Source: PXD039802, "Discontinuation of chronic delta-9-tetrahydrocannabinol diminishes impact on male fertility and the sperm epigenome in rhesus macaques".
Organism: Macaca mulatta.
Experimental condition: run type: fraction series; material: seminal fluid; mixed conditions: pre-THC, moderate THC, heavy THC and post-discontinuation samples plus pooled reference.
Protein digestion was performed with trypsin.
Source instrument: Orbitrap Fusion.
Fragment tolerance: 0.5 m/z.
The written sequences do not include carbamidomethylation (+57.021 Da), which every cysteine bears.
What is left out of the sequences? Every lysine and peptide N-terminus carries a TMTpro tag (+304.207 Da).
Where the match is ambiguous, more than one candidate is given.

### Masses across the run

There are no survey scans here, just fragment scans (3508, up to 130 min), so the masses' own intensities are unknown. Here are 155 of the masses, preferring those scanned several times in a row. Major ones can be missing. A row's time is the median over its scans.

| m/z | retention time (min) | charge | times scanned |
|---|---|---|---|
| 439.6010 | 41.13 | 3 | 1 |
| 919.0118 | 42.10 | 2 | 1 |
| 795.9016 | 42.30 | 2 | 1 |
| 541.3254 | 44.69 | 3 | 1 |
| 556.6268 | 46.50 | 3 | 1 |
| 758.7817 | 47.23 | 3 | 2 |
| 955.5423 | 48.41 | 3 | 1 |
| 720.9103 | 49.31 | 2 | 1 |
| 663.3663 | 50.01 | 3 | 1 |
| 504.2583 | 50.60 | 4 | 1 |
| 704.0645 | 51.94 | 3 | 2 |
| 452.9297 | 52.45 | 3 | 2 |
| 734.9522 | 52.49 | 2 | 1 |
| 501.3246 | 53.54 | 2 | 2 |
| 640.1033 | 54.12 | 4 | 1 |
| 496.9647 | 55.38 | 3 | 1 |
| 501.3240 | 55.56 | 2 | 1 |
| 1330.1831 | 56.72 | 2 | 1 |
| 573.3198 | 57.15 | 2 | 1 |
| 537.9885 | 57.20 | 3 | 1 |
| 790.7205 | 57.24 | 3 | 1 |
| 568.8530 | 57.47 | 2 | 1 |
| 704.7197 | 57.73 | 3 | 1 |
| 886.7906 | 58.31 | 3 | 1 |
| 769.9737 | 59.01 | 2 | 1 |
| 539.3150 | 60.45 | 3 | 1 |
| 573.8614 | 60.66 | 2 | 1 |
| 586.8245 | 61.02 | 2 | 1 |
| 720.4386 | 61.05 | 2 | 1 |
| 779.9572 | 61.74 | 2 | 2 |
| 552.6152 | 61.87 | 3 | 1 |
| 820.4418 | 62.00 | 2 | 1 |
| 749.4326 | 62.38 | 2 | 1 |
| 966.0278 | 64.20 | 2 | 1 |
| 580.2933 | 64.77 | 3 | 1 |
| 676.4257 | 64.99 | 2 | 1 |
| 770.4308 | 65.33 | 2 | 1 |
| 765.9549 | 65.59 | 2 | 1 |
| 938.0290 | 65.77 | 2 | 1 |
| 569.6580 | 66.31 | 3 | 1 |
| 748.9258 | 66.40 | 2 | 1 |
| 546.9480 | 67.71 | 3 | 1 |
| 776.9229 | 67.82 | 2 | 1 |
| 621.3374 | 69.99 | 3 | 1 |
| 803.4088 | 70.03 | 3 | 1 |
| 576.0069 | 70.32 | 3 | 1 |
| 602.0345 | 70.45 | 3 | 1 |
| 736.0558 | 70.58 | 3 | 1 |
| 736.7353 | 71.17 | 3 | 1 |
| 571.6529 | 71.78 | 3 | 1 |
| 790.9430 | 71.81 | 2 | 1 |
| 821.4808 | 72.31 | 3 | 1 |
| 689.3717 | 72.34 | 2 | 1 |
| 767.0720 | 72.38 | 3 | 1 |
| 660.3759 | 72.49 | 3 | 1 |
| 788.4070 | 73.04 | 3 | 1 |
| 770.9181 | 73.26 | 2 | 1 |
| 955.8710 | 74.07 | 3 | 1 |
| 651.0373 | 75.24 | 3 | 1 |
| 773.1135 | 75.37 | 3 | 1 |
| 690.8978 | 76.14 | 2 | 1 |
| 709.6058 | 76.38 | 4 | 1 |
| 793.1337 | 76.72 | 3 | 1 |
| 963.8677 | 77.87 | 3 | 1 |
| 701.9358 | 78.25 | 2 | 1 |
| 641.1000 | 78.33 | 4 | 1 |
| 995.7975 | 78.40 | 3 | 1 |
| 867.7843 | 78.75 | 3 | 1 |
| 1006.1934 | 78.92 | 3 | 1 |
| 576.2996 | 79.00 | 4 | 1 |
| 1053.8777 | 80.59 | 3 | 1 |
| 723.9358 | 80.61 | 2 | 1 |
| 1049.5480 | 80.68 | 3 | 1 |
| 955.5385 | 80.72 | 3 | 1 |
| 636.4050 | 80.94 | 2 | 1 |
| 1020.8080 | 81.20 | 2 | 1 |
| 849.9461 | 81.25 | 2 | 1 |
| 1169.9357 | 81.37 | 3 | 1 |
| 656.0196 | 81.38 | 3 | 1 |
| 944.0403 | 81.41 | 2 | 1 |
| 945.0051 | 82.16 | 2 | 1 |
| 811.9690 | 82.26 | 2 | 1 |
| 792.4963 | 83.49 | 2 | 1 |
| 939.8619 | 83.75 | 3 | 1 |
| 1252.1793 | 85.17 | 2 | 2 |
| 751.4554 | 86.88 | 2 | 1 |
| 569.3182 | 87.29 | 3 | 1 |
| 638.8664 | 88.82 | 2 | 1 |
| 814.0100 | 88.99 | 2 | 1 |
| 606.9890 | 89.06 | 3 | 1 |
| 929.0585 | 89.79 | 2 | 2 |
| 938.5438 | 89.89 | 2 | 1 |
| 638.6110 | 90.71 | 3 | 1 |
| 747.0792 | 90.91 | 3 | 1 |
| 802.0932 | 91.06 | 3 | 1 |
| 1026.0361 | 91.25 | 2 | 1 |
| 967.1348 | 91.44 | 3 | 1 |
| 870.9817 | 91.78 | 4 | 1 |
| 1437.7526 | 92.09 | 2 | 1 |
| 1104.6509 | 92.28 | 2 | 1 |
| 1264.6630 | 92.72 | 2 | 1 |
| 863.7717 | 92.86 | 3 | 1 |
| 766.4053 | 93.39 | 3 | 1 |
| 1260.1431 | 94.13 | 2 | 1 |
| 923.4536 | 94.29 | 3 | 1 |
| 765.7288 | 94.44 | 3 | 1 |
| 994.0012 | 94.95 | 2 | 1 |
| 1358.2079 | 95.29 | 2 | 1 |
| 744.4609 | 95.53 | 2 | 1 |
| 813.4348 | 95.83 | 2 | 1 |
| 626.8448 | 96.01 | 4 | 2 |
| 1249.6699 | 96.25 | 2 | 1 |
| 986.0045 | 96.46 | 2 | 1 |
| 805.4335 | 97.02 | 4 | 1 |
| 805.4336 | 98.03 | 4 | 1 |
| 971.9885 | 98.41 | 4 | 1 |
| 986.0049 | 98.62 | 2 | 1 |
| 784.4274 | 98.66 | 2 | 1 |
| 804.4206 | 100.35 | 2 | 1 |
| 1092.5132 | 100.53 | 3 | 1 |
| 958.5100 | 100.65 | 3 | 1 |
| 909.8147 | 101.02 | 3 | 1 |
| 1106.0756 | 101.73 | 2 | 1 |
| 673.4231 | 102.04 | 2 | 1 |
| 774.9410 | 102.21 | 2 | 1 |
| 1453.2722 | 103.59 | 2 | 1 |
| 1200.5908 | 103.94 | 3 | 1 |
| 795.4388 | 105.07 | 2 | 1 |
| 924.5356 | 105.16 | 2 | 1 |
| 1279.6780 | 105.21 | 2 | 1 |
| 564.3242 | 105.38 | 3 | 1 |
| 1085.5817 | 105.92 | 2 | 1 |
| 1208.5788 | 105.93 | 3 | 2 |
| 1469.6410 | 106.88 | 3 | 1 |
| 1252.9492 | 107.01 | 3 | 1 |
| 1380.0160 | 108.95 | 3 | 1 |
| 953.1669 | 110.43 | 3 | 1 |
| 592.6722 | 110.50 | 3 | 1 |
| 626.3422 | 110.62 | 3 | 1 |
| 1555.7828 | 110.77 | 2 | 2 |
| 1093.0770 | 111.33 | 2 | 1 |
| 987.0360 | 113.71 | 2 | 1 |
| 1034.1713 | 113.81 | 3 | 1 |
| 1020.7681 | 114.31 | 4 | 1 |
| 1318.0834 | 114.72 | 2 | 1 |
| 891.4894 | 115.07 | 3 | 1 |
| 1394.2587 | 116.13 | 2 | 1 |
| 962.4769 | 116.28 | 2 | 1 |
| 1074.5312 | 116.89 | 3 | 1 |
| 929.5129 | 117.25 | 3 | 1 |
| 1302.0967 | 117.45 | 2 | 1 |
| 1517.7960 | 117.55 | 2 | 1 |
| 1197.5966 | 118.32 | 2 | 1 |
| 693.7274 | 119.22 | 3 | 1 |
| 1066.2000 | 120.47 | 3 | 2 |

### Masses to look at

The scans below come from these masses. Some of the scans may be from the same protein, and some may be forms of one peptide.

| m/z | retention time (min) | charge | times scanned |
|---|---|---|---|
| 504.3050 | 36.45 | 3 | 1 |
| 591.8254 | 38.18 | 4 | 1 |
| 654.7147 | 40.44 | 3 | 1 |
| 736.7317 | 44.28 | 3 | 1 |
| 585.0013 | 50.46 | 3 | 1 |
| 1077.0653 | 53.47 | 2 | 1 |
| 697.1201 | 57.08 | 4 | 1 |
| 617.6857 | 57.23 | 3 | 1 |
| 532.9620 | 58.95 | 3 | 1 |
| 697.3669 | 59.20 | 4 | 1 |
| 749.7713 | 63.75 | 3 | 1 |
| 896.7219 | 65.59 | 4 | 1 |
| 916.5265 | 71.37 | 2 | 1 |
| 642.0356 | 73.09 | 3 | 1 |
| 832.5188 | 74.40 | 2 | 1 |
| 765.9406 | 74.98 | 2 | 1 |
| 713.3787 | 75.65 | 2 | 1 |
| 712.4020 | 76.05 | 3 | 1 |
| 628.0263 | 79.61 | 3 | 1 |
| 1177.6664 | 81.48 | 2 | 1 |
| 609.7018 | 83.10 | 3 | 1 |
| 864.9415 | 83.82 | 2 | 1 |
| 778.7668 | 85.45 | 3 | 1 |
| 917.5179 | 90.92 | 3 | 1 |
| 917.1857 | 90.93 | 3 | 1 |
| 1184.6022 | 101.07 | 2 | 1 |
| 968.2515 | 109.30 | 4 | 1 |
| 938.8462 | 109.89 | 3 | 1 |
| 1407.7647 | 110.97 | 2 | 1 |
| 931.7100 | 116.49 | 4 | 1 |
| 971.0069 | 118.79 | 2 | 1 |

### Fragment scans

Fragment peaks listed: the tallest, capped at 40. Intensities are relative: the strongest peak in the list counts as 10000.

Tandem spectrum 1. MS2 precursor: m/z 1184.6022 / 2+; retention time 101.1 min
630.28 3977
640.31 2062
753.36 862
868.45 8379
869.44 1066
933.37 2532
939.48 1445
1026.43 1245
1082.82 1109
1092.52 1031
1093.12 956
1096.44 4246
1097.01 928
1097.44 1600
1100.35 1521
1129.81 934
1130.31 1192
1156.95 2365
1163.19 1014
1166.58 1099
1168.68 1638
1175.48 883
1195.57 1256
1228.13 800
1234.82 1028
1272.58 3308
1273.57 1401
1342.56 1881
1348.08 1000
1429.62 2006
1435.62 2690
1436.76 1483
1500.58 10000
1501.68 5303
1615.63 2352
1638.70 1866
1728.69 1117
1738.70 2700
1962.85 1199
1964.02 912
Ion assignments:
y(6)	630.28
y(9)	933.37
y(10)	1096.44
y(11)	1195.57
y(12)	1342.56
y(13)	1429.62
y(14)	1500.58
y(15)	1615.63
y(16)	1728.69
y(18)	1962.85
b(3)	640.31
b(4)	753.36
b(5)	868.45
b(6)	939.48
b(7)	1026.43
b(9)	1272.58
b(10)	1435.62
b(13)	1738.70
prec-H2O++	1175.48
b(5) isotope	869.44
b(9) isotope	1273.57
b(10) isotope	1436.76
y(14) isotope	1501.68
y(18) isotope	1964.02
Hits:
1) TSFLDASFVYSSEPSLASR - 99%
Source protein: Lactoperoxidase (LPO, F7BAC5)

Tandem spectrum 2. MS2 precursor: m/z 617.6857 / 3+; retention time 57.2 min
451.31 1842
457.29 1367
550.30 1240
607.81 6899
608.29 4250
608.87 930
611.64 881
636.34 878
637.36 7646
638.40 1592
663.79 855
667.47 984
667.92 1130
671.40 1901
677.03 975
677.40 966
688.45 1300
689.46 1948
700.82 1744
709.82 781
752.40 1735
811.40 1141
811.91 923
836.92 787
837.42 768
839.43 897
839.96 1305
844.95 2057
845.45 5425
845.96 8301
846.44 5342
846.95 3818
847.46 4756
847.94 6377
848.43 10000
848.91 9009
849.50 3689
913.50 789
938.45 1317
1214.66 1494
Ion assignments:
y(1)	451.31
y(3)	637.36
y(4)	752.40
y(5)	938.45
b(3)	688.45
b(5)	913.50
b(5)++	457.29
b(6)++	550.30
b(7)	1214.66
b(7)++	607.81
b(8)++	636.34
b(9)++	700.82
b(3)-NH3	671.40
prec-H2O+++	611.64
y(3) isotope	638.40
Hits:
1) RLNPQWDGEK - 99%
Source protein: Lactoperoxidase (LPO, F7BAC5)

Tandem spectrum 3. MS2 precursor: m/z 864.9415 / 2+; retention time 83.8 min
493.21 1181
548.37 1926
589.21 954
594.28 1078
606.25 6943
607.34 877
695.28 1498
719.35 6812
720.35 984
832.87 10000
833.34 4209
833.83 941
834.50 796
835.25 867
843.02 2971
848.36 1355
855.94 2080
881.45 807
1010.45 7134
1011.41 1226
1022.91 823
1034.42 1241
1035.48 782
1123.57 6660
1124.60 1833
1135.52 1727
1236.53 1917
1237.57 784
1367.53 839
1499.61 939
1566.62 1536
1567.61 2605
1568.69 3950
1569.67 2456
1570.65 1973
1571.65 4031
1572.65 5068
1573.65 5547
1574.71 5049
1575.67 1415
Ion assignments:
y(6)	606.25
y(7)	719.35
y(8)	848.36
y(9)	1034.42
y(10)	1135.52
y(11)	1236.53
y(12)	1367.53
b(2)	493.21
b(3)	594.28
b(4)	695.28
b(5)	881.45
b(6)	1010.45
b(7)	1123.57
y(6)-NH3	589.21
prec-H2O++	855.94
y(6) isotope	607.34
y(7) isotope	720.35
b(6) isotope	1011.41
y(9) isotope	1035.48
b(7) isotope	1124.60
y(11) isotope	1237.57
Hits:
1) GMTTWELPGGYGR - 99%
Source protein: Membrane-bound transcription factor site-1 protease (MBTPS1, G7NPE6)

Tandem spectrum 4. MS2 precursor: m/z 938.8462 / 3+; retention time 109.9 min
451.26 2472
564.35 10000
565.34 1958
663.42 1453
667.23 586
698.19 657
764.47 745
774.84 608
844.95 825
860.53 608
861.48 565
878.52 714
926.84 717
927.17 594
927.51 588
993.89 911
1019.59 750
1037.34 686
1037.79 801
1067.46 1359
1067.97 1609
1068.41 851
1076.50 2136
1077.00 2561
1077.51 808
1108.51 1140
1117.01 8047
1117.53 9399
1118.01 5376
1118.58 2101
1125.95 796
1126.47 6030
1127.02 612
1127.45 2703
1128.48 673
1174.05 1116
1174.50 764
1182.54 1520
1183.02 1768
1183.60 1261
Ion assignments:
y(1)	451.26
y(2)	564.35
y(3)	663.42
y(4)	764.47
y(5)	878.52
y(12)++	844.95
b(7)	1126.47
b(16)++	1077.00
b(17)++	1125.95
b(18)++	1183.02
y(5)-H2O	860.53
b(7)-H2O	1108.51
b(9)-H2O++	667.23
b(16)-H2O++	1067.46
b(17)-H2O++	1117.01
y(2) isotope	565.34
Hits:
1) AFCDLSQPQTLEELNTVLK - 90%
Source protein: Lactoperoxidase (LPO, F7BAC5)

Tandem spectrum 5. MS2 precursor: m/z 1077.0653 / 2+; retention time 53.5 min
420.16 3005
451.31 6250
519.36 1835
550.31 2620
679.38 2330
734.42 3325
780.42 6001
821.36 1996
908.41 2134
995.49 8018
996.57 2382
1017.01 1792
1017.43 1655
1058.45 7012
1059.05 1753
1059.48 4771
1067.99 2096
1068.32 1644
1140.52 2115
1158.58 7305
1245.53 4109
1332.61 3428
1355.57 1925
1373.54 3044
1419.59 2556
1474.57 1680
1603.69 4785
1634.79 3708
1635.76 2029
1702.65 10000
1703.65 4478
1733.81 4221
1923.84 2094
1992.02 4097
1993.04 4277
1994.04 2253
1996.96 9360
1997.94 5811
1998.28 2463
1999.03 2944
Ion assignments:
y(1)	451.31
y(2)	550.31
y(3)	679.38
y(4)	780.42
y(6)	995.49
y(7)	1158.58
y(9)	1332.61
y(10)	1419.59
y(12)	1634.79
y(13)	1733.81
b(1)	420.16
b(2)	519.36
b(4)	734.42
b(5)	821.36
b(10)	1373.54
b(11)	1474.57
b(12)	1603.69
b(13)	1702.65
b(10)-H2O	1355.57
b(6) or y(5)	908.41
b(8)-H2O or y(7)-H2O	1140.52
y(8) or b(9)	1245.53
prec-H2O++	1067.99
y(6) isotope	996.57
y(12) isotope	1635.76
b(13) isotope	1703.65
Hits:
1) DVSQSSSYSQTEVK - 99%
Source protein: Semenogelin II (A0A5F8AN13)

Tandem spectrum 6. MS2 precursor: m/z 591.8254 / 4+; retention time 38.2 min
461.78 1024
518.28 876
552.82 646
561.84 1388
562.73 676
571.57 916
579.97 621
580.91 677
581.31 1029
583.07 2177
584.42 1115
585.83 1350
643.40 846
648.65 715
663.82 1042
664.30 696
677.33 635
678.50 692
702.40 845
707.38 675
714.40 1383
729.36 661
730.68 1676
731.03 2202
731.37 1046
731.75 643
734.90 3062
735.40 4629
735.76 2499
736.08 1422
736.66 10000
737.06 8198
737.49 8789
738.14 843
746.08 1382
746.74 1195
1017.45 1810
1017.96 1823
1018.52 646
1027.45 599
Ion assignments:
y(14)+++	663.82
b(3)++	461.78
b(4)++	518.28
b(5)++	561.84
b(6)++	643.40
b(7)++	707.38
b(13)++	1017.96
b(14)+++	731.03
Hits:
1) ANKISYQSSSTEERR - 90%
Source protein: Semenogelin II (A0A5F8AN13)

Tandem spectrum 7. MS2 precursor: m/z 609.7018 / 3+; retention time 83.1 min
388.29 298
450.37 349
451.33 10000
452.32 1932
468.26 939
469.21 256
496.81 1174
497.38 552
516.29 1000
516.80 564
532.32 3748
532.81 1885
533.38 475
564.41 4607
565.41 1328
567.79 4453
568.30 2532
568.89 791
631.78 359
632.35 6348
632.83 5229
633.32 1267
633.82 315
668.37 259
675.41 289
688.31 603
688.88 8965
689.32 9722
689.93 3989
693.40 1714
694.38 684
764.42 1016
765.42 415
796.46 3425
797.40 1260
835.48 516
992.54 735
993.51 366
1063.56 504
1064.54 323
Ion assignments:
y(1)	451.33
y(2)	564.41
y(3)	693.40
y(4)	764.42
y(5)	835.48
y(7)++	516.29
b(1)	468.26
b(3)	668.37
b(4)	796.46
b(6)	992.54
b(6)++	496.81
b(7)	1063.56
b(7)++	532.32
b(8)++	567.79
b(9)++	632.35
b(10)++	689.32
y(3)-H2O	675.41
y(1) isotope	452.32
b(1) isotope	469.21
y(2) isotope	565.41
y(3) isotope	694.38
y(4) isotope	765.42
b(4) isotope	797.40
b(6) isotope	993.51
b(7) isotope	1064.54
Hits:
1) YSLQPVAAELK - 99%
Source protein: Phosphoglycerate kinase (PGK2, F7H0D2)

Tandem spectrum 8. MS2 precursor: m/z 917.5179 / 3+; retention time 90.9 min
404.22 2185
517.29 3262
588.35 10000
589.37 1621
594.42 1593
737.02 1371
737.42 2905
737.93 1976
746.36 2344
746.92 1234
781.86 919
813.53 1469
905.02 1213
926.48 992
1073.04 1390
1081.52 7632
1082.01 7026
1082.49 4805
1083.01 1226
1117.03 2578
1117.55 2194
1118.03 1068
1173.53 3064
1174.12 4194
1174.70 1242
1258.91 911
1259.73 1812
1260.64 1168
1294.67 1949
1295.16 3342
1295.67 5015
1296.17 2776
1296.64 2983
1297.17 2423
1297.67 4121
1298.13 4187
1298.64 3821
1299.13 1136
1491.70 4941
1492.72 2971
Ion assignments:
y(6)	1081.52
y(10)	1491.70
y(10)++	746.36
y(11)++	781.86
y(16)++	1082.01
y(17)++	1117.03
y(18)++	1174.12
b(1)	404.22
b(2)	517.29
b(3)	588.35
b(5)	813.53
b(6)	926.48
b(8)++	594.42
y(10)-H2O++	737.42
y(16)-NH3++ or y(16)-H2O++	1073.04
y(10) isotope	1492.72
Hits:
1) VLAPQINFAPEIASEEERK with an M+1 precursor - 75%
2) VLAPQIN[Deamidated]FAPEIASEEERK - 10%
Source protein: Ribosyldihydronicotinamide dehydrogenase [quinone] (NQO2, H9EXS0)

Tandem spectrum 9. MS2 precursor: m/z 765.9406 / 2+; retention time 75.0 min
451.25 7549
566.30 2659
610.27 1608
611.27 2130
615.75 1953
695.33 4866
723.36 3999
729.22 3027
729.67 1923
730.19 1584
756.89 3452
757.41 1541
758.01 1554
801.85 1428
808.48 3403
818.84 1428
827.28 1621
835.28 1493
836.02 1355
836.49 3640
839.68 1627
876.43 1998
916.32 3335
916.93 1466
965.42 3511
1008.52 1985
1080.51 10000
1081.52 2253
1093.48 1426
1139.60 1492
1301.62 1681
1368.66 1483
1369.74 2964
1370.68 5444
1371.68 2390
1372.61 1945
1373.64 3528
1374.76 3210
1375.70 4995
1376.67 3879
Ion assignments:
y(1)	451.25
y(2)	566.30
y(3)	695.33
y(4)	808.48
y(6)	1008.52
y(7)	1139.60
b(3)	610.27
b(4)	723.36
b(5)	836.49
b(6)	965.42
b(7)	1080.51
prec-H2O++	756.89
b(7) isotope	1081.52
Hits:
1) SMSLLEDK - 99%
Source protein: Carboxypeptidase (SCPEP1, H9ZBZ0)

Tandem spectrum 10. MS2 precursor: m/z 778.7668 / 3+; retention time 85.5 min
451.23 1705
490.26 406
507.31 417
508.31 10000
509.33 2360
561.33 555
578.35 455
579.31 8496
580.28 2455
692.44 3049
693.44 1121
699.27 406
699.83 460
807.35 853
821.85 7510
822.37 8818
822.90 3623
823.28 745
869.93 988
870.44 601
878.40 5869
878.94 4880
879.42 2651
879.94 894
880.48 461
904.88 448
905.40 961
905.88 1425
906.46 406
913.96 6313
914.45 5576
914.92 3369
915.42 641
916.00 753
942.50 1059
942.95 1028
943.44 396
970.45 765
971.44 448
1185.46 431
Ion assignments:
y(1)	451.23
y(2)	508.31
y(3)	579.31
y(4)	692.44
b(5)	807.35
b(6)	970.45
b(8)	1185.46
b(12)++	822.37
b(13)++	878.40
b(14)++	913.96
b(15)++	942.95
y(2)-H2O	490.26
y(3)-H2O	561.33
b(10)-H2O++	699.27
b(14)-H2O++	904.88
b(13)-H2O++ or b(13)-NH3++	869.93
y(2) isotope	509.33
y(3) isotope	580.28
y(4) isotope	693.44
b(6) isotope	971.44
Hits:
1) SQSSIYSQTENLIAGK - 90%
Source protein: Semenogelin II (A0A5F8AN13)

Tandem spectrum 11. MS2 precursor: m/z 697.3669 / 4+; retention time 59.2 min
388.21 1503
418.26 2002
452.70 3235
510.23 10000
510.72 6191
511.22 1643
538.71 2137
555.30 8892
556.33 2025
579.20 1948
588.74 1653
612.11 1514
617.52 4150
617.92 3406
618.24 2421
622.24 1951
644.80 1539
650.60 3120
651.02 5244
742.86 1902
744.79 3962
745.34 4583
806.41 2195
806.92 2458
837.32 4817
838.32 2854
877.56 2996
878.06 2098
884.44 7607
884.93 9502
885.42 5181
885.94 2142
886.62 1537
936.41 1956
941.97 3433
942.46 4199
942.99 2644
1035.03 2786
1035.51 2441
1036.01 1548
Ion assignments:
y(5)	622.24
y(7)	837.32
y(8)	936.41
y(10)++	742.86
y(11)++	806.92
y(13)++	884.93
y(14)++	942.46
y(16)++	1035.03
y(17)+++	744.79
b(1)	418.26
b(2)	555.30
b(4)++	388.21
b(5)++	452.70
b(6)++	510.23
b(7)++	538.71
b(11)+++	617.92
b(12)+++	651.02
b(2) isotope	556.33
y(7) isotope	838.32
Hits:
1) LHYGEN[Deamidated]GVQKDVSQSSICR - 98%
Source protein: Semenogelin II (A0A5F8AN13)

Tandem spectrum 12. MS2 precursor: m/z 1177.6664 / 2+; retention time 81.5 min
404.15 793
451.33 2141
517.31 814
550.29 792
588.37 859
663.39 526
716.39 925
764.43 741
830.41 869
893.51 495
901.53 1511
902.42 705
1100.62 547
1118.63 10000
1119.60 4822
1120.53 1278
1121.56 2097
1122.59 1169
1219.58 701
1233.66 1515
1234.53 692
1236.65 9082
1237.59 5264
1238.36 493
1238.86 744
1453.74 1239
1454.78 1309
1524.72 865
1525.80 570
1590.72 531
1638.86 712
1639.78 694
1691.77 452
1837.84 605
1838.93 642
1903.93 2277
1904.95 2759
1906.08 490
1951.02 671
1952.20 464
Ion assignments:
y(1)	451.33
y(2)	550.29
y(3)	663.39
y(4)	764.43
y(5)	893.51
y(7)	1118.63
y(8)	1233.66
y(10)	1453.74
y(11)	1524.72
y(12)	1638.86
y(14)	1837.84
y(15)	1951.02
b(1)	404.15
b(2)	517.31
b(3)	588.37
b(4)	716.39
b(5)	830.41
b(6)	901.53
b(8)	1121.56
b(9)	1236.65
b(12)	1590.72
b(13)	1691.77
b(15)	1903.93
y(7)-H2O	1100.62
b(9)-NH3	1219.58
b(6) isotope	902.42
y(7) isotope	1119.60
b(8) isotope	1122.59
y(8) isotope	1234.53
b(9) isotope	1237.59
y(10) isotope	1454.78
y(11) isotope	1525.80
y(12) isotope	1639.78
y(14) isotope	1838.93
b(15) isotope	1904.95
y(15) isotope	1952.20
Hits:
1) VLAQNAGYDPQETLVK - 99%
Source protein: Chaperonin containing TCP1 subunit 6B (CCT6B, A0A1D5QC11)

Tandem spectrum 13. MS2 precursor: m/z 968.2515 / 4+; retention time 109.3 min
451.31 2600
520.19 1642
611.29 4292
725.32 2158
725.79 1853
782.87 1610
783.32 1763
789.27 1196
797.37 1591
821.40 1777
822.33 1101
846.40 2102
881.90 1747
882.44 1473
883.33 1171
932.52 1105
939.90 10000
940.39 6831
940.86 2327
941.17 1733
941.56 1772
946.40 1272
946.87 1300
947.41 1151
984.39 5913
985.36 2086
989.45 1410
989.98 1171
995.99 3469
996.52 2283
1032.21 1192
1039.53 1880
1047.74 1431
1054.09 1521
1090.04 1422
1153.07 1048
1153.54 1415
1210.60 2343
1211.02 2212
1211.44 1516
Ion assignments: nothing assigned
Hits: unassigned

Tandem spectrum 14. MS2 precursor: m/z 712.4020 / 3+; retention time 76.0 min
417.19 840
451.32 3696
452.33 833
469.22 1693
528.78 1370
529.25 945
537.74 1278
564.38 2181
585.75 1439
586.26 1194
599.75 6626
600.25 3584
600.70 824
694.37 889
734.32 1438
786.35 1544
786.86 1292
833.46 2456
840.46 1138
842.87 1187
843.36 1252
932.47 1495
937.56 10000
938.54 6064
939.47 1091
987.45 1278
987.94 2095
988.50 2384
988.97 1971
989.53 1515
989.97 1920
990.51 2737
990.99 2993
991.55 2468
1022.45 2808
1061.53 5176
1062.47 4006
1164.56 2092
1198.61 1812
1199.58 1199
Ion assignments:
y(1)	451.32
y(2)	564.38
y(4)	840.46
y(5)	937.56
y(6)++	537.74
b(4)	734.32
b(5)	833.46
b(6)	932.47
b(7)	1061.53
b(8)	1198.61
b(8)++	599.75
b(11)++	786.35
b(12)++	842.87
y(6)-H2O++	528.78
b(3)-NH3	586.26
y(1) isotope	452.33
y(5) isotope	938.54
b(7) isotope	1062.47
b(8) isotope	1199.58
Hits:
1) PNSMVVEHPEFLK - 99%
Source protein: Gelsolin (GSN, F7HP21)

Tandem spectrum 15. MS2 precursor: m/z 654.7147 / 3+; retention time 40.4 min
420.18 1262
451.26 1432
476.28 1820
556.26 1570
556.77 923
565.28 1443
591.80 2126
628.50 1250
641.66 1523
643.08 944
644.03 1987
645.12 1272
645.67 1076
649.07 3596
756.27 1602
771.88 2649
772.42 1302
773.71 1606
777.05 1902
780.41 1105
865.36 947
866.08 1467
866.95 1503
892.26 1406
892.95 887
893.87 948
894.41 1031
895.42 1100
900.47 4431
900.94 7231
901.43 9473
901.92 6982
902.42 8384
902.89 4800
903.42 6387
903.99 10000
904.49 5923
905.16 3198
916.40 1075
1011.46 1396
Ion assignments:
y(1)	451.26
y(2)	565.28
y(4)	780.41
y(6)	1011.46
y(8)++	771.88
b(1)	420.18
b(3)++	476.28
b(4)++	556.77
b(5)++	591.80
b(8)++	756.27
prec-H2O+++	649.07
Hits:
1) DKVCAQSNK - 90%
Source protein: Chaperonin containing TCP1 subunit 6B (CCT6B, A0A1D5QC11)

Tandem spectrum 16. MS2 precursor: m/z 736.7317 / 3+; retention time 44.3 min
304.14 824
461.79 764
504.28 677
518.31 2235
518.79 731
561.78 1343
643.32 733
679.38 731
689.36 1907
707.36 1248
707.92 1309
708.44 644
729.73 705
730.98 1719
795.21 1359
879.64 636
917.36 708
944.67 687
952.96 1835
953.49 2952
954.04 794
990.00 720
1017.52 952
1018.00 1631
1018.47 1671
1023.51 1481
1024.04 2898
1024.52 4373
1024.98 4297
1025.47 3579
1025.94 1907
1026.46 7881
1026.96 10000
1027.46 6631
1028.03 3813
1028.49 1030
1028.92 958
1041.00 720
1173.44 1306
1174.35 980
Compared with scan 6, this peptide measures about 156.10 Da lighter. Recurring here: scan 6's b(3)++, b(4)++, b(5)++, b(6)++, b(7)++ and b(13)++.
Ion assignments:
y(2)	304.14
y(7)	795.21
y(10)	1173.44
y(13)++	917.36
b(3)++	461.79
b(4)++	518.31
b(5)++	561.78
b(6)++	643.32
b(7)++	707.36
b(12)++	953.49
b(13)++	1018.00
b(4)-NH3	1018.47
prec-H2O+++	730.98
y(10) isotope	1174.35
Hits:
1) ANKISYQSSSTEER - 99%
Source protein: Semenogelin II (A0A5F8AN13)

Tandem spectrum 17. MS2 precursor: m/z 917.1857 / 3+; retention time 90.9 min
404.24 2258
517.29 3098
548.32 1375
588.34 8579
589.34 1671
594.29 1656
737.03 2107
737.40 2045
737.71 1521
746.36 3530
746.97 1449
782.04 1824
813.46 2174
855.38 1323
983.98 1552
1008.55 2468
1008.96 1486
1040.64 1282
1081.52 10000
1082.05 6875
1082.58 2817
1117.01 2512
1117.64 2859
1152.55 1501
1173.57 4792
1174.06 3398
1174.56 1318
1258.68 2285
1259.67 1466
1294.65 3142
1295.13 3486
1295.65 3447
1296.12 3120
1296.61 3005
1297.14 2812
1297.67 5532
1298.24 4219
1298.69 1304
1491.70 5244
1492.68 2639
Ion assignments:
y(6)	1081.52
y(7)	1152.55
y(10)	1491.70
y(10)++	746.36
y(11)++	782.04
y(12)++	855.38
y(16)++	1082.05
y(17)++	1117.01
y(18)++	1173.57
b(1)	404.24
b(2)	517.29
b(3)	588.34
b(5)	813.46
b(7)	1040.64
b(8)++	594.29
b(9)	1258.68
y(10)-H2O++	737.40
b(9) isotope	1259.67
y(10) isotope	1492.68
Hits:
1) VLAPQINFAPEIASEEERK - 99%
Source protein: Ribosyldihydronicotinamide dehydrogenase [quinone] (NQO2, H9EXS0)

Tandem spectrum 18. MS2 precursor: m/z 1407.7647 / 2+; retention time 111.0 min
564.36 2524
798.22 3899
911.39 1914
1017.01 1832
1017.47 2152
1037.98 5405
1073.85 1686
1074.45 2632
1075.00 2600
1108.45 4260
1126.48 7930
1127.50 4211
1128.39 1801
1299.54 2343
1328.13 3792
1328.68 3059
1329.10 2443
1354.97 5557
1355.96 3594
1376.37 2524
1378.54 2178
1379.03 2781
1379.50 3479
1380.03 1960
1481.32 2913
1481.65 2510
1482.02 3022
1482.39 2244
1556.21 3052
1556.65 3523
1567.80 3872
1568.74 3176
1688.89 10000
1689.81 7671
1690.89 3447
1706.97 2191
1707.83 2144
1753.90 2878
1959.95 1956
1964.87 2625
Ion assignments:
y(2)	564.36
y(12)	1688.89
b(4)	798.22
b(5)	911.39
b(7)	1126.48
b(7)-H2O	1108.45
b(7) isotope	1127.50
y(12) isotope	1689.81
Hits:
1) AFCDLSQPQTLEELNTVLK - 60%
Source protein: Lactoperoxidase (LPO, F7BAC5), if the peptide is right

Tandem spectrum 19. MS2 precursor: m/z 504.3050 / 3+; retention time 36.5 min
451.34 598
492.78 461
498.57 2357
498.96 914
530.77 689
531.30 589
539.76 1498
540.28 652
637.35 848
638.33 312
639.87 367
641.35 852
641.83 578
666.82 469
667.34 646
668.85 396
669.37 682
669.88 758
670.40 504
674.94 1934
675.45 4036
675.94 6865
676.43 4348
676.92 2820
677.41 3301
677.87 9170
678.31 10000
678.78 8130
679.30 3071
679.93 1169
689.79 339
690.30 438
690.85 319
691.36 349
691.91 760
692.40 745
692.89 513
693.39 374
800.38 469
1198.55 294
Ion assignments:
y(1)	451.34
y(3)	637.35
y(4)	800.38
b(6)++	530.77
prec-H2O+++	498.57
y(3) isotope	638.33
Hits:
1) RLHYGEK - 90%
Source protein: Semenogelin II (A0A5F8AN13)

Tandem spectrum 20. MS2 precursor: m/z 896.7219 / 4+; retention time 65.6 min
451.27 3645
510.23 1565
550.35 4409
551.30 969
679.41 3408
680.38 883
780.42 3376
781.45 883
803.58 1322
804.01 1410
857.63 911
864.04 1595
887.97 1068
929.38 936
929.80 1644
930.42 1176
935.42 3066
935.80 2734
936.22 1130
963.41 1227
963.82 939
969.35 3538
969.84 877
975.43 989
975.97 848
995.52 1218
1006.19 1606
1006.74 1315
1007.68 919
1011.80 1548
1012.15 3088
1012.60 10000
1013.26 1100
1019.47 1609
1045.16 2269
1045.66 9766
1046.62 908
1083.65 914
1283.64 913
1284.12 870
Against scan 5, the neutral mass is about 1430.74 Da heavier. Recurring here: that scan's y(1), y(2), y(3), y(4) and y(6).
Ion assignments:
y(1)	451.27
y(2)	550.35
y(3)	679.41
y(4)	780.42
y(6)	995.52
y(18)++	1283.64
b(6)	1019.47
b(6)++	510.23
b(12)++	975.43
b(18)+++	864.04
b(20)+++	935.42
b(21)+++	969.35
b(22)+++	1012.15
b(23)+++	1045.16
y(2) isotope	551.30
y(3) isotope	680.38
y(4) isotope	781.45
Hits:
1) LHYGEN[Deamidated]GVQKDVSQSSSYSQTEVK - 80%
Source protein: Semenogelin II (A0A5F8AN13), if the peptide is right

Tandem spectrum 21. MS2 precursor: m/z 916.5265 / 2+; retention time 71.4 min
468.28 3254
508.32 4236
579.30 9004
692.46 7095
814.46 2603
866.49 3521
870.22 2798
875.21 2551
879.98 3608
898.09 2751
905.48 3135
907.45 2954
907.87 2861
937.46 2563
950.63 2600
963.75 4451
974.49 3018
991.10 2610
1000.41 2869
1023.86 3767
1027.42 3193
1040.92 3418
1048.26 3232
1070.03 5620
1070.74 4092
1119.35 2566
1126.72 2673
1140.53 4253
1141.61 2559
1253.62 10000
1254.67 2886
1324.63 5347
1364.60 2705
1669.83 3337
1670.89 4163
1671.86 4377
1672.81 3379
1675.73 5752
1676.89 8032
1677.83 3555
Compared with scan 10, this peptide measures about 502.24 Da lighter. Shared peaks include that scan's y(2), y(3) and y(4). Shifted by that mass: scan 10's b(6) to 468.28 (b(1) here).
Ion assignments:
y(2)	508.32
y(3)	579.30
y(4)	692.46
b(1)	468.28
b(6)	1027.42
b(7)	1140.53
b(8)	1253.62
b(9)	1324.63
y(10) or b(10)-NH3	1364.60
prec-H2O++	907.45
b(7) isotope	1141.61
b(8) isotope	1254.67
Hits:
1) YSQTENLIAGK - 99%
Source protein: Semenogelin II (A0A5F8AN13)

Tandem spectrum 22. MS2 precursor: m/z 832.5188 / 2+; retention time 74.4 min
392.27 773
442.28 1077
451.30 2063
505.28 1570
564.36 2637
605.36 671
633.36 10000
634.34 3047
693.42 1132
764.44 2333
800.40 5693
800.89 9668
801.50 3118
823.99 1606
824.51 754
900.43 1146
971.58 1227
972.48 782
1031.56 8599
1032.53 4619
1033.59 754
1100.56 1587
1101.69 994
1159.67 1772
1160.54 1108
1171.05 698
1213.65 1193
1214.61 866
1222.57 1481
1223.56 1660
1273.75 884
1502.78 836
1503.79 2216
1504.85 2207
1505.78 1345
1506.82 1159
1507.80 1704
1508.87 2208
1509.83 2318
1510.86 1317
Relative to scan 7, this peptide measures about 163.06 Da lighter. Recurring here: that scan's y(1), y(2), y(3) and y(4). Shifted by that mass: that scan's b(3) to 505.28 (b(2) here), b(4) to 633.36 (b(3) here), b(7) to 900.43 (b(6) here).
Ion assignments:
y(1)	451.30
y(2)	564.36
y(3)	693.42
y(4)	764.44
y(7)	1031.56
y(8)	1159.67
b(1)	392.27
b(2)	505.28
b(3)	633.36
b(6)	900.43
b(7)	971.58
b(8)	1100.56
b(9)	1213.65
a(3)	605.36
b(3) isotope	634.34
b(7) isotope	972.48
y(7) isotope	1032.53
b(8) isotope	1101.69
y(8) isotope	1160.54
b(9) isotope	1214.61
Hits:
1) SLQPVAAELK - 99%
Source protein: Phosphoglycerate kinase (PGK2, F7H0D2)

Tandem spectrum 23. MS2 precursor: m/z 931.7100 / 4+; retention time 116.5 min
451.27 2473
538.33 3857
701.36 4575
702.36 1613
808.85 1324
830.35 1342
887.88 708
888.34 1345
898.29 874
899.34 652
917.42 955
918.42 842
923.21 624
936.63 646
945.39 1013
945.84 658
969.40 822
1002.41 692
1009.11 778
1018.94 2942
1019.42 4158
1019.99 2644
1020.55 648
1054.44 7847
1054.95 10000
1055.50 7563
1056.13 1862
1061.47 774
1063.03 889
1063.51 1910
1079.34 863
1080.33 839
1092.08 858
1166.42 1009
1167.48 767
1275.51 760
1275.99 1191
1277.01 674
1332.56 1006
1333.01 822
Ion assignments:
y(1)	451.27
y(2)	538.33
y(3)	701.36
y(4)	830.35
y(5)	917.42
y(7)	1061.47
y(12)++	808.85
b(12)++	887.88
b(13)++	945.39
b(14)++	1019.42
b(15)++	1054.95
b(19)++	1275.99
b(20)++	1332.56
y(3) isotope	702.36
Hits:
1) FMQWGQIVDHDLDFAPDTELGSSEYSK - 90%
Source protein: Lactoperoxidase (LPO, F7BAC5)

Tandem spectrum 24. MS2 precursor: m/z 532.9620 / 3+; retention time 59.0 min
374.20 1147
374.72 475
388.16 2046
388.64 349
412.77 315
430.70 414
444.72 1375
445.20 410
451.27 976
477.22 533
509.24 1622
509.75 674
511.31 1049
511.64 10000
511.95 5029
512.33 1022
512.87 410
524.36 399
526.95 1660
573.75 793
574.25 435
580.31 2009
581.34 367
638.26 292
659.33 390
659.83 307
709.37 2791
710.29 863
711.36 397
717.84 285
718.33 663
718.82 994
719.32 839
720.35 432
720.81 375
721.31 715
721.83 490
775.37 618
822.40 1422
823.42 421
Ion assignments:
y(1)	451.27
y(2)	580.31
y(3)	709.37
y(4)	822.40
b(2)	638.26
b(3)	775.37
b(3)++	388.16
b(4)++	444.72
b(5)++	509.24
prec-H2O+++	526.95
y(2) isotope	581.34
y(3) isotope	710.29
y(4) isotope	823.42
Hits:
1) M[Oxidation]WHLEEK - 95%
Source protein: Alpha-1-antitrypsin (LOC701220, A0A5F8ANV5)

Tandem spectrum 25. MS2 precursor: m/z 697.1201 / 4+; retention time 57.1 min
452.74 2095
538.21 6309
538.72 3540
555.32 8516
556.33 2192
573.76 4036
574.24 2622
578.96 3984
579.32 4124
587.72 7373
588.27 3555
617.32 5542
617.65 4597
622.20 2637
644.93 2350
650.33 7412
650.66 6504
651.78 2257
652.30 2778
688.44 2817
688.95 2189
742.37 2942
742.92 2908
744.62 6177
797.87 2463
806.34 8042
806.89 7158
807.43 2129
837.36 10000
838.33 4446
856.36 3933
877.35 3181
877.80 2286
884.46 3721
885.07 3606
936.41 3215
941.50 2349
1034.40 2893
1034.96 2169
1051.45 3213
Relative to scan 11, the neutral mass is about 0.99 Da lighter. Recurring here: scan 11's b(12)+++, y(5), y(7), y(8), y(10)++, y(13)++, y(16)++ and y(17)+++.
Ion assignments:
y(5)	622.20
y(7)	837.36
y(8)	936.41
y(9)	1051.45
y(10)++	742.37
y(11)++	806.34
y(12)++	856.36
y(13)++	884.46
y(14)++	941.50
y(16)++	1034.96
y(17)+++	744.62
b(2)	555.32
b(5)++	452.74
b(8)++	587.72
b(9)++	652.30
b(11)+++	617.65
b(12)+++	650.66
y(11)+++ or b(7)++	538.21
b(2) isotope	556.33
y(7) isotope	838.33
Hits:
1) LHYGENGVQKDVSQSSICR - 99%
Source protein: Semenogelin II (A0A5F8AN13)

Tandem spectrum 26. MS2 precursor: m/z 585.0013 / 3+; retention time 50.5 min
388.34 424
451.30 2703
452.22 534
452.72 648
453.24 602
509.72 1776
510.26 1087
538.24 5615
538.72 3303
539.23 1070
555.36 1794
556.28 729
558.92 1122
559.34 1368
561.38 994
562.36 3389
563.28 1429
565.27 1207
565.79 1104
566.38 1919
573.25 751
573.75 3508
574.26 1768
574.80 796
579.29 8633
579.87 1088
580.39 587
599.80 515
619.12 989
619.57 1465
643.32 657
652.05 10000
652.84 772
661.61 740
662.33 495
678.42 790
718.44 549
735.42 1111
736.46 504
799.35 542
Relative to scan 25, this peptide measures about 1032.47 Da lighter. Shared peaks include that scan's b(2), b(5)++ and b(9)++.
Ion assignments:
y(1)	451.30
y(3)	678.42
y(4)	735.42
y(8)++	599.80
b(2)	555.36
b(4)++	388.34
b(5)++	452.72
b(7)++	538.24
b(9)++	652.05
y(2)-H2O	561.38
y(2)-NH3	562.36
y(1) isotope	452.22
b(2) isotope	556.28
y(2)-NH3 isotope	563.28
y(4) isotope	736.46
Hits:
1) LHYGENGVQK - 99%
Source protein: Semenogelin II (A0A5F8AN13)

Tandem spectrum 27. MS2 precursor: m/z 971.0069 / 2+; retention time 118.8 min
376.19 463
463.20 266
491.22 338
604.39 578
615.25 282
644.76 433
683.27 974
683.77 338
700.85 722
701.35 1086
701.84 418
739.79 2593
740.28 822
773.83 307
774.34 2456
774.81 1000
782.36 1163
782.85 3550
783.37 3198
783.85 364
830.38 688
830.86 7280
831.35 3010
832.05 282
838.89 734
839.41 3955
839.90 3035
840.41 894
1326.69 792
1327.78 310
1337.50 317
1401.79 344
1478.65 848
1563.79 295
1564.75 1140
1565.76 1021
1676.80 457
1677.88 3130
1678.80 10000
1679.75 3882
Ion assignments:
y(3)	376.19
y(12)	1337.50
b(1)	491.22
b(2)	604.39
b(3)	701.35
b(10)	1478.65
b(11)	1565.76
b(12)	1678.80
y(6)-H2O	615.25
b(3)-H2O	683.27
b(12) isotope	1679.75
Hits:
1) WLPAEYEDGLSLPF - 85%
Source protein: Lactoperoxidase (LPO, F7BAC5)

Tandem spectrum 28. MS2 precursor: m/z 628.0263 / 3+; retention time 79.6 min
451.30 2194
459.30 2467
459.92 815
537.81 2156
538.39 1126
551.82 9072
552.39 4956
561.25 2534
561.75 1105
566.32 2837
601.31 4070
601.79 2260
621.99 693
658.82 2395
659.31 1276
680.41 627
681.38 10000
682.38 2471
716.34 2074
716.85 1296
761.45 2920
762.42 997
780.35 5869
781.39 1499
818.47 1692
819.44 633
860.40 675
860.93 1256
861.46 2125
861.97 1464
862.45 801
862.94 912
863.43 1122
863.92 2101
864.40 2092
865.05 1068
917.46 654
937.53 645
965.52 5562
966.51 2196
Ion assignments:
y(1)	451.30
y(2)	566.32
y(3)	681.38
y(4)	780.35
y(5)	917.46
y(5)++	459.30
y(7)++	561.25
b(4)	761.45
b(5)	818.47
b(6)	965.52
b(7)++	551.82
b(8)++	601.31
b(9)++	658.82
b(10)++	716.34
a(6)	937.53
prec-H2O+++	621.99
y(4) isotope	781.39
b(5) isotope	819.44
b(6) isotope	966.51
Hits:
1) ITIEGFHVDDK - 99%
Source protein: Alpha-1-antitrypsin (LOC701220, A0A5F8ANV5)

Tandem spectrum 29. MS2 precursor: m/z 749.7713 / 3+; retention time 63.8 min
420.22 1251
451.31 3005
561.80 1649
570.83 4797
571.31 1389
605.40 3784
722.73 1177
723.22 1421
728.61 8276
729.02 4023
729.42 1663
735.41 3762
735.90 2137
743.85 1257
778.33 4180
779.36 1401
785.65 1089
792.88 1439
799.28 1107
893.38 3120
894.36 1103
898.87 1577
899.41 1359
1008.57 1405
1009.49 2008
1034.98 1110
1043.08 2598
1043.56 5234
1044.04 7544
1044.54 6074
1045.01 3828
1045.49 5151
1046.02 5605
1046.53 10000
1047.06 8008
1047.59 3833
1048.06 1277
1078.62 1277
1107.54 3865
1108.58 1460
Ion assignments:
y(1)	451.31
y(4)++	570.83
y(7)++	735.41
y(8)++	792.88
b(5)	778.33
b(8)	1107.54
b(11)++	898.87
prec-H2O+++	743.85
b(5) isotope	779.36
b(8) isotope	1108.58
Hits:
1) SLASDITDEQKK - 90%
Source protein: Ribosyldihydronicotinamide dehydrogenase [quinone] (NQO2, H9EXS0)

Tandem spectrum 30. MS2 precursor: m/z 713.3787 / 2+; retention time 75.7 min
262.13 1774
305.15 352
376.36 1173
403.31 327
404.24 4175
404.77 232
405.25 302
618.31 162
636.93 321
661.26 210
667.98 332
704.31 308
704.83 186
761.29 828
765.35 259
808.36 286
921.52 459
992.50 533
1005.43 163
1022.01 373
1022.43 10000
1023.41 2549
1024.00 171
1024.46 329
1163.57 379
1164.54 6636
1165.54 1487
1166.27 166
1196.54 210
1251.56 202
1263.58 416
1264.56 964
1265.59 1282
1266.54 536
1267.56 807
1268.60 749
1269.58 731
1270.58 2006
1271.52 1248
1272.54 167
Ion assignments:
y(2)	262.13
y(6)	618.31
y(7)	765.35
y(9)	1022.43
b(1)	404.24
b(3)	661.26
b(4)	808.36
b(5)	921.52
b(6)	992.50
b(8)	1164.54
b(9)	1251.56
y(9)-NH3	1005.43
a(1)	376.36
prec-H2O++	704.31
y(9) isotope	1023.41
b(8) isotope	1165.54
Hits:
1) VPCFLAGDSR - 99%
Source protein: Lactoperoxidase (LPO, F7BAC5)

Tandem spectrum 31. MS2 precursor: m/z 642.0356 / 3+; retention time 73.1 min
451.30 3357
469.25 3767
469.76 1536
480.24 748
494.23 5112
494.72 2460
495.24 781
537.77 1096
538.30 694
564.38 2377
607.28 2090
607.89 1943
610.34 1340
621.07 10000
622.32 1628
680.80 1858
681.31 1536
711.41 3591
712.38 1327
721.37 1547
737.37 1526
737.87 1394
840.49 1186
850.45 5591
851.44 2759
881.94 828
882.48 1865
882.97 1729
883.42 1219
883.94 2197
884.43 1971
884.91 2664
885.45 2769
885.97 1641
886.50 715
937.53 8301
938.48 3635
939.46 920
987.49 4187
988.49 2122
Compared with scan 14, the neutral mass is about 211.10 Da lighter. The peaks in common include that scan's y(1), y(2), y(4), y(5) and y(6)++. Moved by the same mass, divided by the ion's charge: that scan's b(6) to 721.37 (b(4) here), b(7) to 850.45 (b(5) here), b(8) to 987.49 (b(6) here), b(8)++ to 494.23 (b(6)++ here), b(11)++ to 680.80 (b(9)++ here).
Ion assignments:
y(1)	451.30
y(2)	564.38
y(3)	711.41
y(4)	840.49
y(5)	937.53
y(5)++	469.25
y(6)++	537.77
b(4)	721.37
b(5)	850.45
b(6)	987.49
b(6)++	494.23
b(8)++	607.28
b(9)++	680.80
b(10)++	737.37
y(3) isotope	712.38
b(5) isotope	851.44
y(5) isotope	938.48
b(6) isotope	988.49
Hits:
1) SMVVEHPEFLK - 99%
Source protein: Gelsolin (GSN, F7HP21)

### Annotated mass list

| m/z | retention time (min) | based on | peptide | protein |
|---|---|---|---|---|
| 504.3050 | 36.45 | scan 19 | RLHYGEK | Semenogelin II (A0A5F8AN13) |
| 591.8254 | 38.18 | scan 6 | ANKISYQSSSTEERR | Semenogelin II (A0A5F8AN13) |
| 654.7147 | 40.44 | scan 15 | DKVCAQSNK | CCT6B |
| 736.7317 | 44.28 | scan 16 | ANKISYQSSSTEER | Semenogelin II (A0A5F8AN13) |
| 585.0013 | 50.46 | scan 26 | LHYGENGVQK | Semenogelin II (A0A5F8AN13) |
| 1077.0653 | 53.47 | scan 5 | DVSQSSSYSQTEVK | Semenogelin II (A0A5F8AN13) |
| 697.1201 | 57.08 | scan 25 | LHYGENGVQKDVSQSSICR | Semenogelin II (A0A5F8AN13) |
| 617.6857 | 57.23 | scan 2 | RLNPQWDGEK | LPO |
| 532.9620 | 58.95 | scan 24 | M[Oxidation]WHLEEK | Alpha-1-antitrypsin (A0A5F8ANV5) |
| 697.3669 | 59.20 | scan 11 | LHYGEN[Deamidated]GVQKDVSQSSICR | Semenogelin II (A0A5F8AN13) |
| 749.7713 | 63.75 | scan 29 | SLASDITDEQKK | NQO2 |
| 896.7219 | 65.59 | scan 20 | LHYGEN[Deamidated]GVQKDVSQSSSYSQTEVK (uncertain) | Semenogelin II (A0A5F8AN13), if the peptide is right |
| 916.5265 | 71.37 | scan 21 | YSQTENLIAGK | Semenogelin II (A0A5F8AN13) |
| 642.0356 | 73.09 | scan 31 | SMVVEHPEFLK | GSN |
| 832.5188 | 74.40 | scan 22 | SLQPVAAELK | PGK2 |
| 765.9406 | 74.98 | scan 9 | SMSLLEDK | SCPEP1 |
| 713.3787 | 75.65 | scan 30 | VPCFLAGDSR | LPO |
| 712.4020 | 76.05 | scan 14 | PNSMVVEHPEFLK | GSN |
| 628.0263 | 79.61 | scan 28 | ITIEGFHVDDK | Alpha-1-antitrypsin (A0A5F8ANV5) |
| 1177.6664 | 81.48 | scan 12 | VLAQNAGYDPQETLVK | CCT6B |
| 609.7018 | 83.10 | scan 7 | YSLQPVAAELK | PGK2 |
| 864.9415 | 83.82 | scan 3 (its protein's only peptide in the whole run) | GMTTWELPGGYGR | MBTPS1 (rests on one peptide) |
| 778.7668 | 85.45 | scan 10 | SQSSIYSQTENLIAGK | Semenogelin II (A0A5F8AN13) |
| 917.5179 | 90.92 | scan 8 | VLAPQINFAPEIASEEERK with an M+1 precursor (uncertain) | NQO2 |
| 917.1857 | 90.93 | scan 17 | VLAPQINFAPEIASEEERK | NQO2 |
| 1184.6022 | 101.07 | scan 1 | TSFLDASFVYSSEPSLASR | LPO |
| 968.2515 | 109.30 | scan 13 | unassigned | - |
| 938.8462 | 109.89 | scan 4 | AFCDLSQPQTLEELNTVLK | LPO |
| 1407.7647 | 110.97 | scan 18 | AFCDLSQPQTLEELNTVLK (uncertain) | LPO, if the peptide is right |
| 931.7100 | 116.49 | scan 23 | FMQWGQIVDHDLDFAPDTELGSSEYSK | LPO |
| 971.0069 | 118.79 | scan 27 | WLPAEYEDGLSLPF | LPO |

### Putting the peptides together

- Scans 1, 2, 4, 23, 27 and 30: 6 peptides of Lactoperoxidase (LPO, F7BAC5). These scans cover residues 163-176, 217-243, 301-319, 363-372, 399-408 and 571-589 of its 712 residues. Scan 18 may belong here too.
- Scans 5, 6, 10, 11, 16, 19, 21, 25 and 26: 8 peptides of Semenogelin II (A0A5F8AN13). These scans cover residues 292-315, 397-430, 651-657 and 664-679 of its 756 residues. Scan 20 may belong here too.
- Scans 7 and 22: 2 peptides of Phosphoglycerate kinase (PGK2, F7H0D2). These scans cover residues 56-66 of its 377 residues.
- Scans 8, 17 and 29: 2 peptides of Ribosyldihydronicotinamide dehydrogenase [quinone] (NQO2, H9EXS0). These scans cover residues 80-91 and 184-202 of its 231 residues.
- Scans 12 and 15: 2 peptides of Chaperonin containing TCP1 subunit 6B (CCT6B, A0A1D5QC11). These scans cover residues 279-287 and 450-465 of its 531 residues.
- Scans 14 and 31: 2 peptides of Gelsolin (GSN, F7HP21). These scans cover residues 76-88 of its 809 residues.
- Scans 24 and 28: 2 peptides of Alpha-1-antitrypsin (LOC701220, A0A5F8ANV5). These scans cover residues 228-238 and 285-291 of its 419 residues.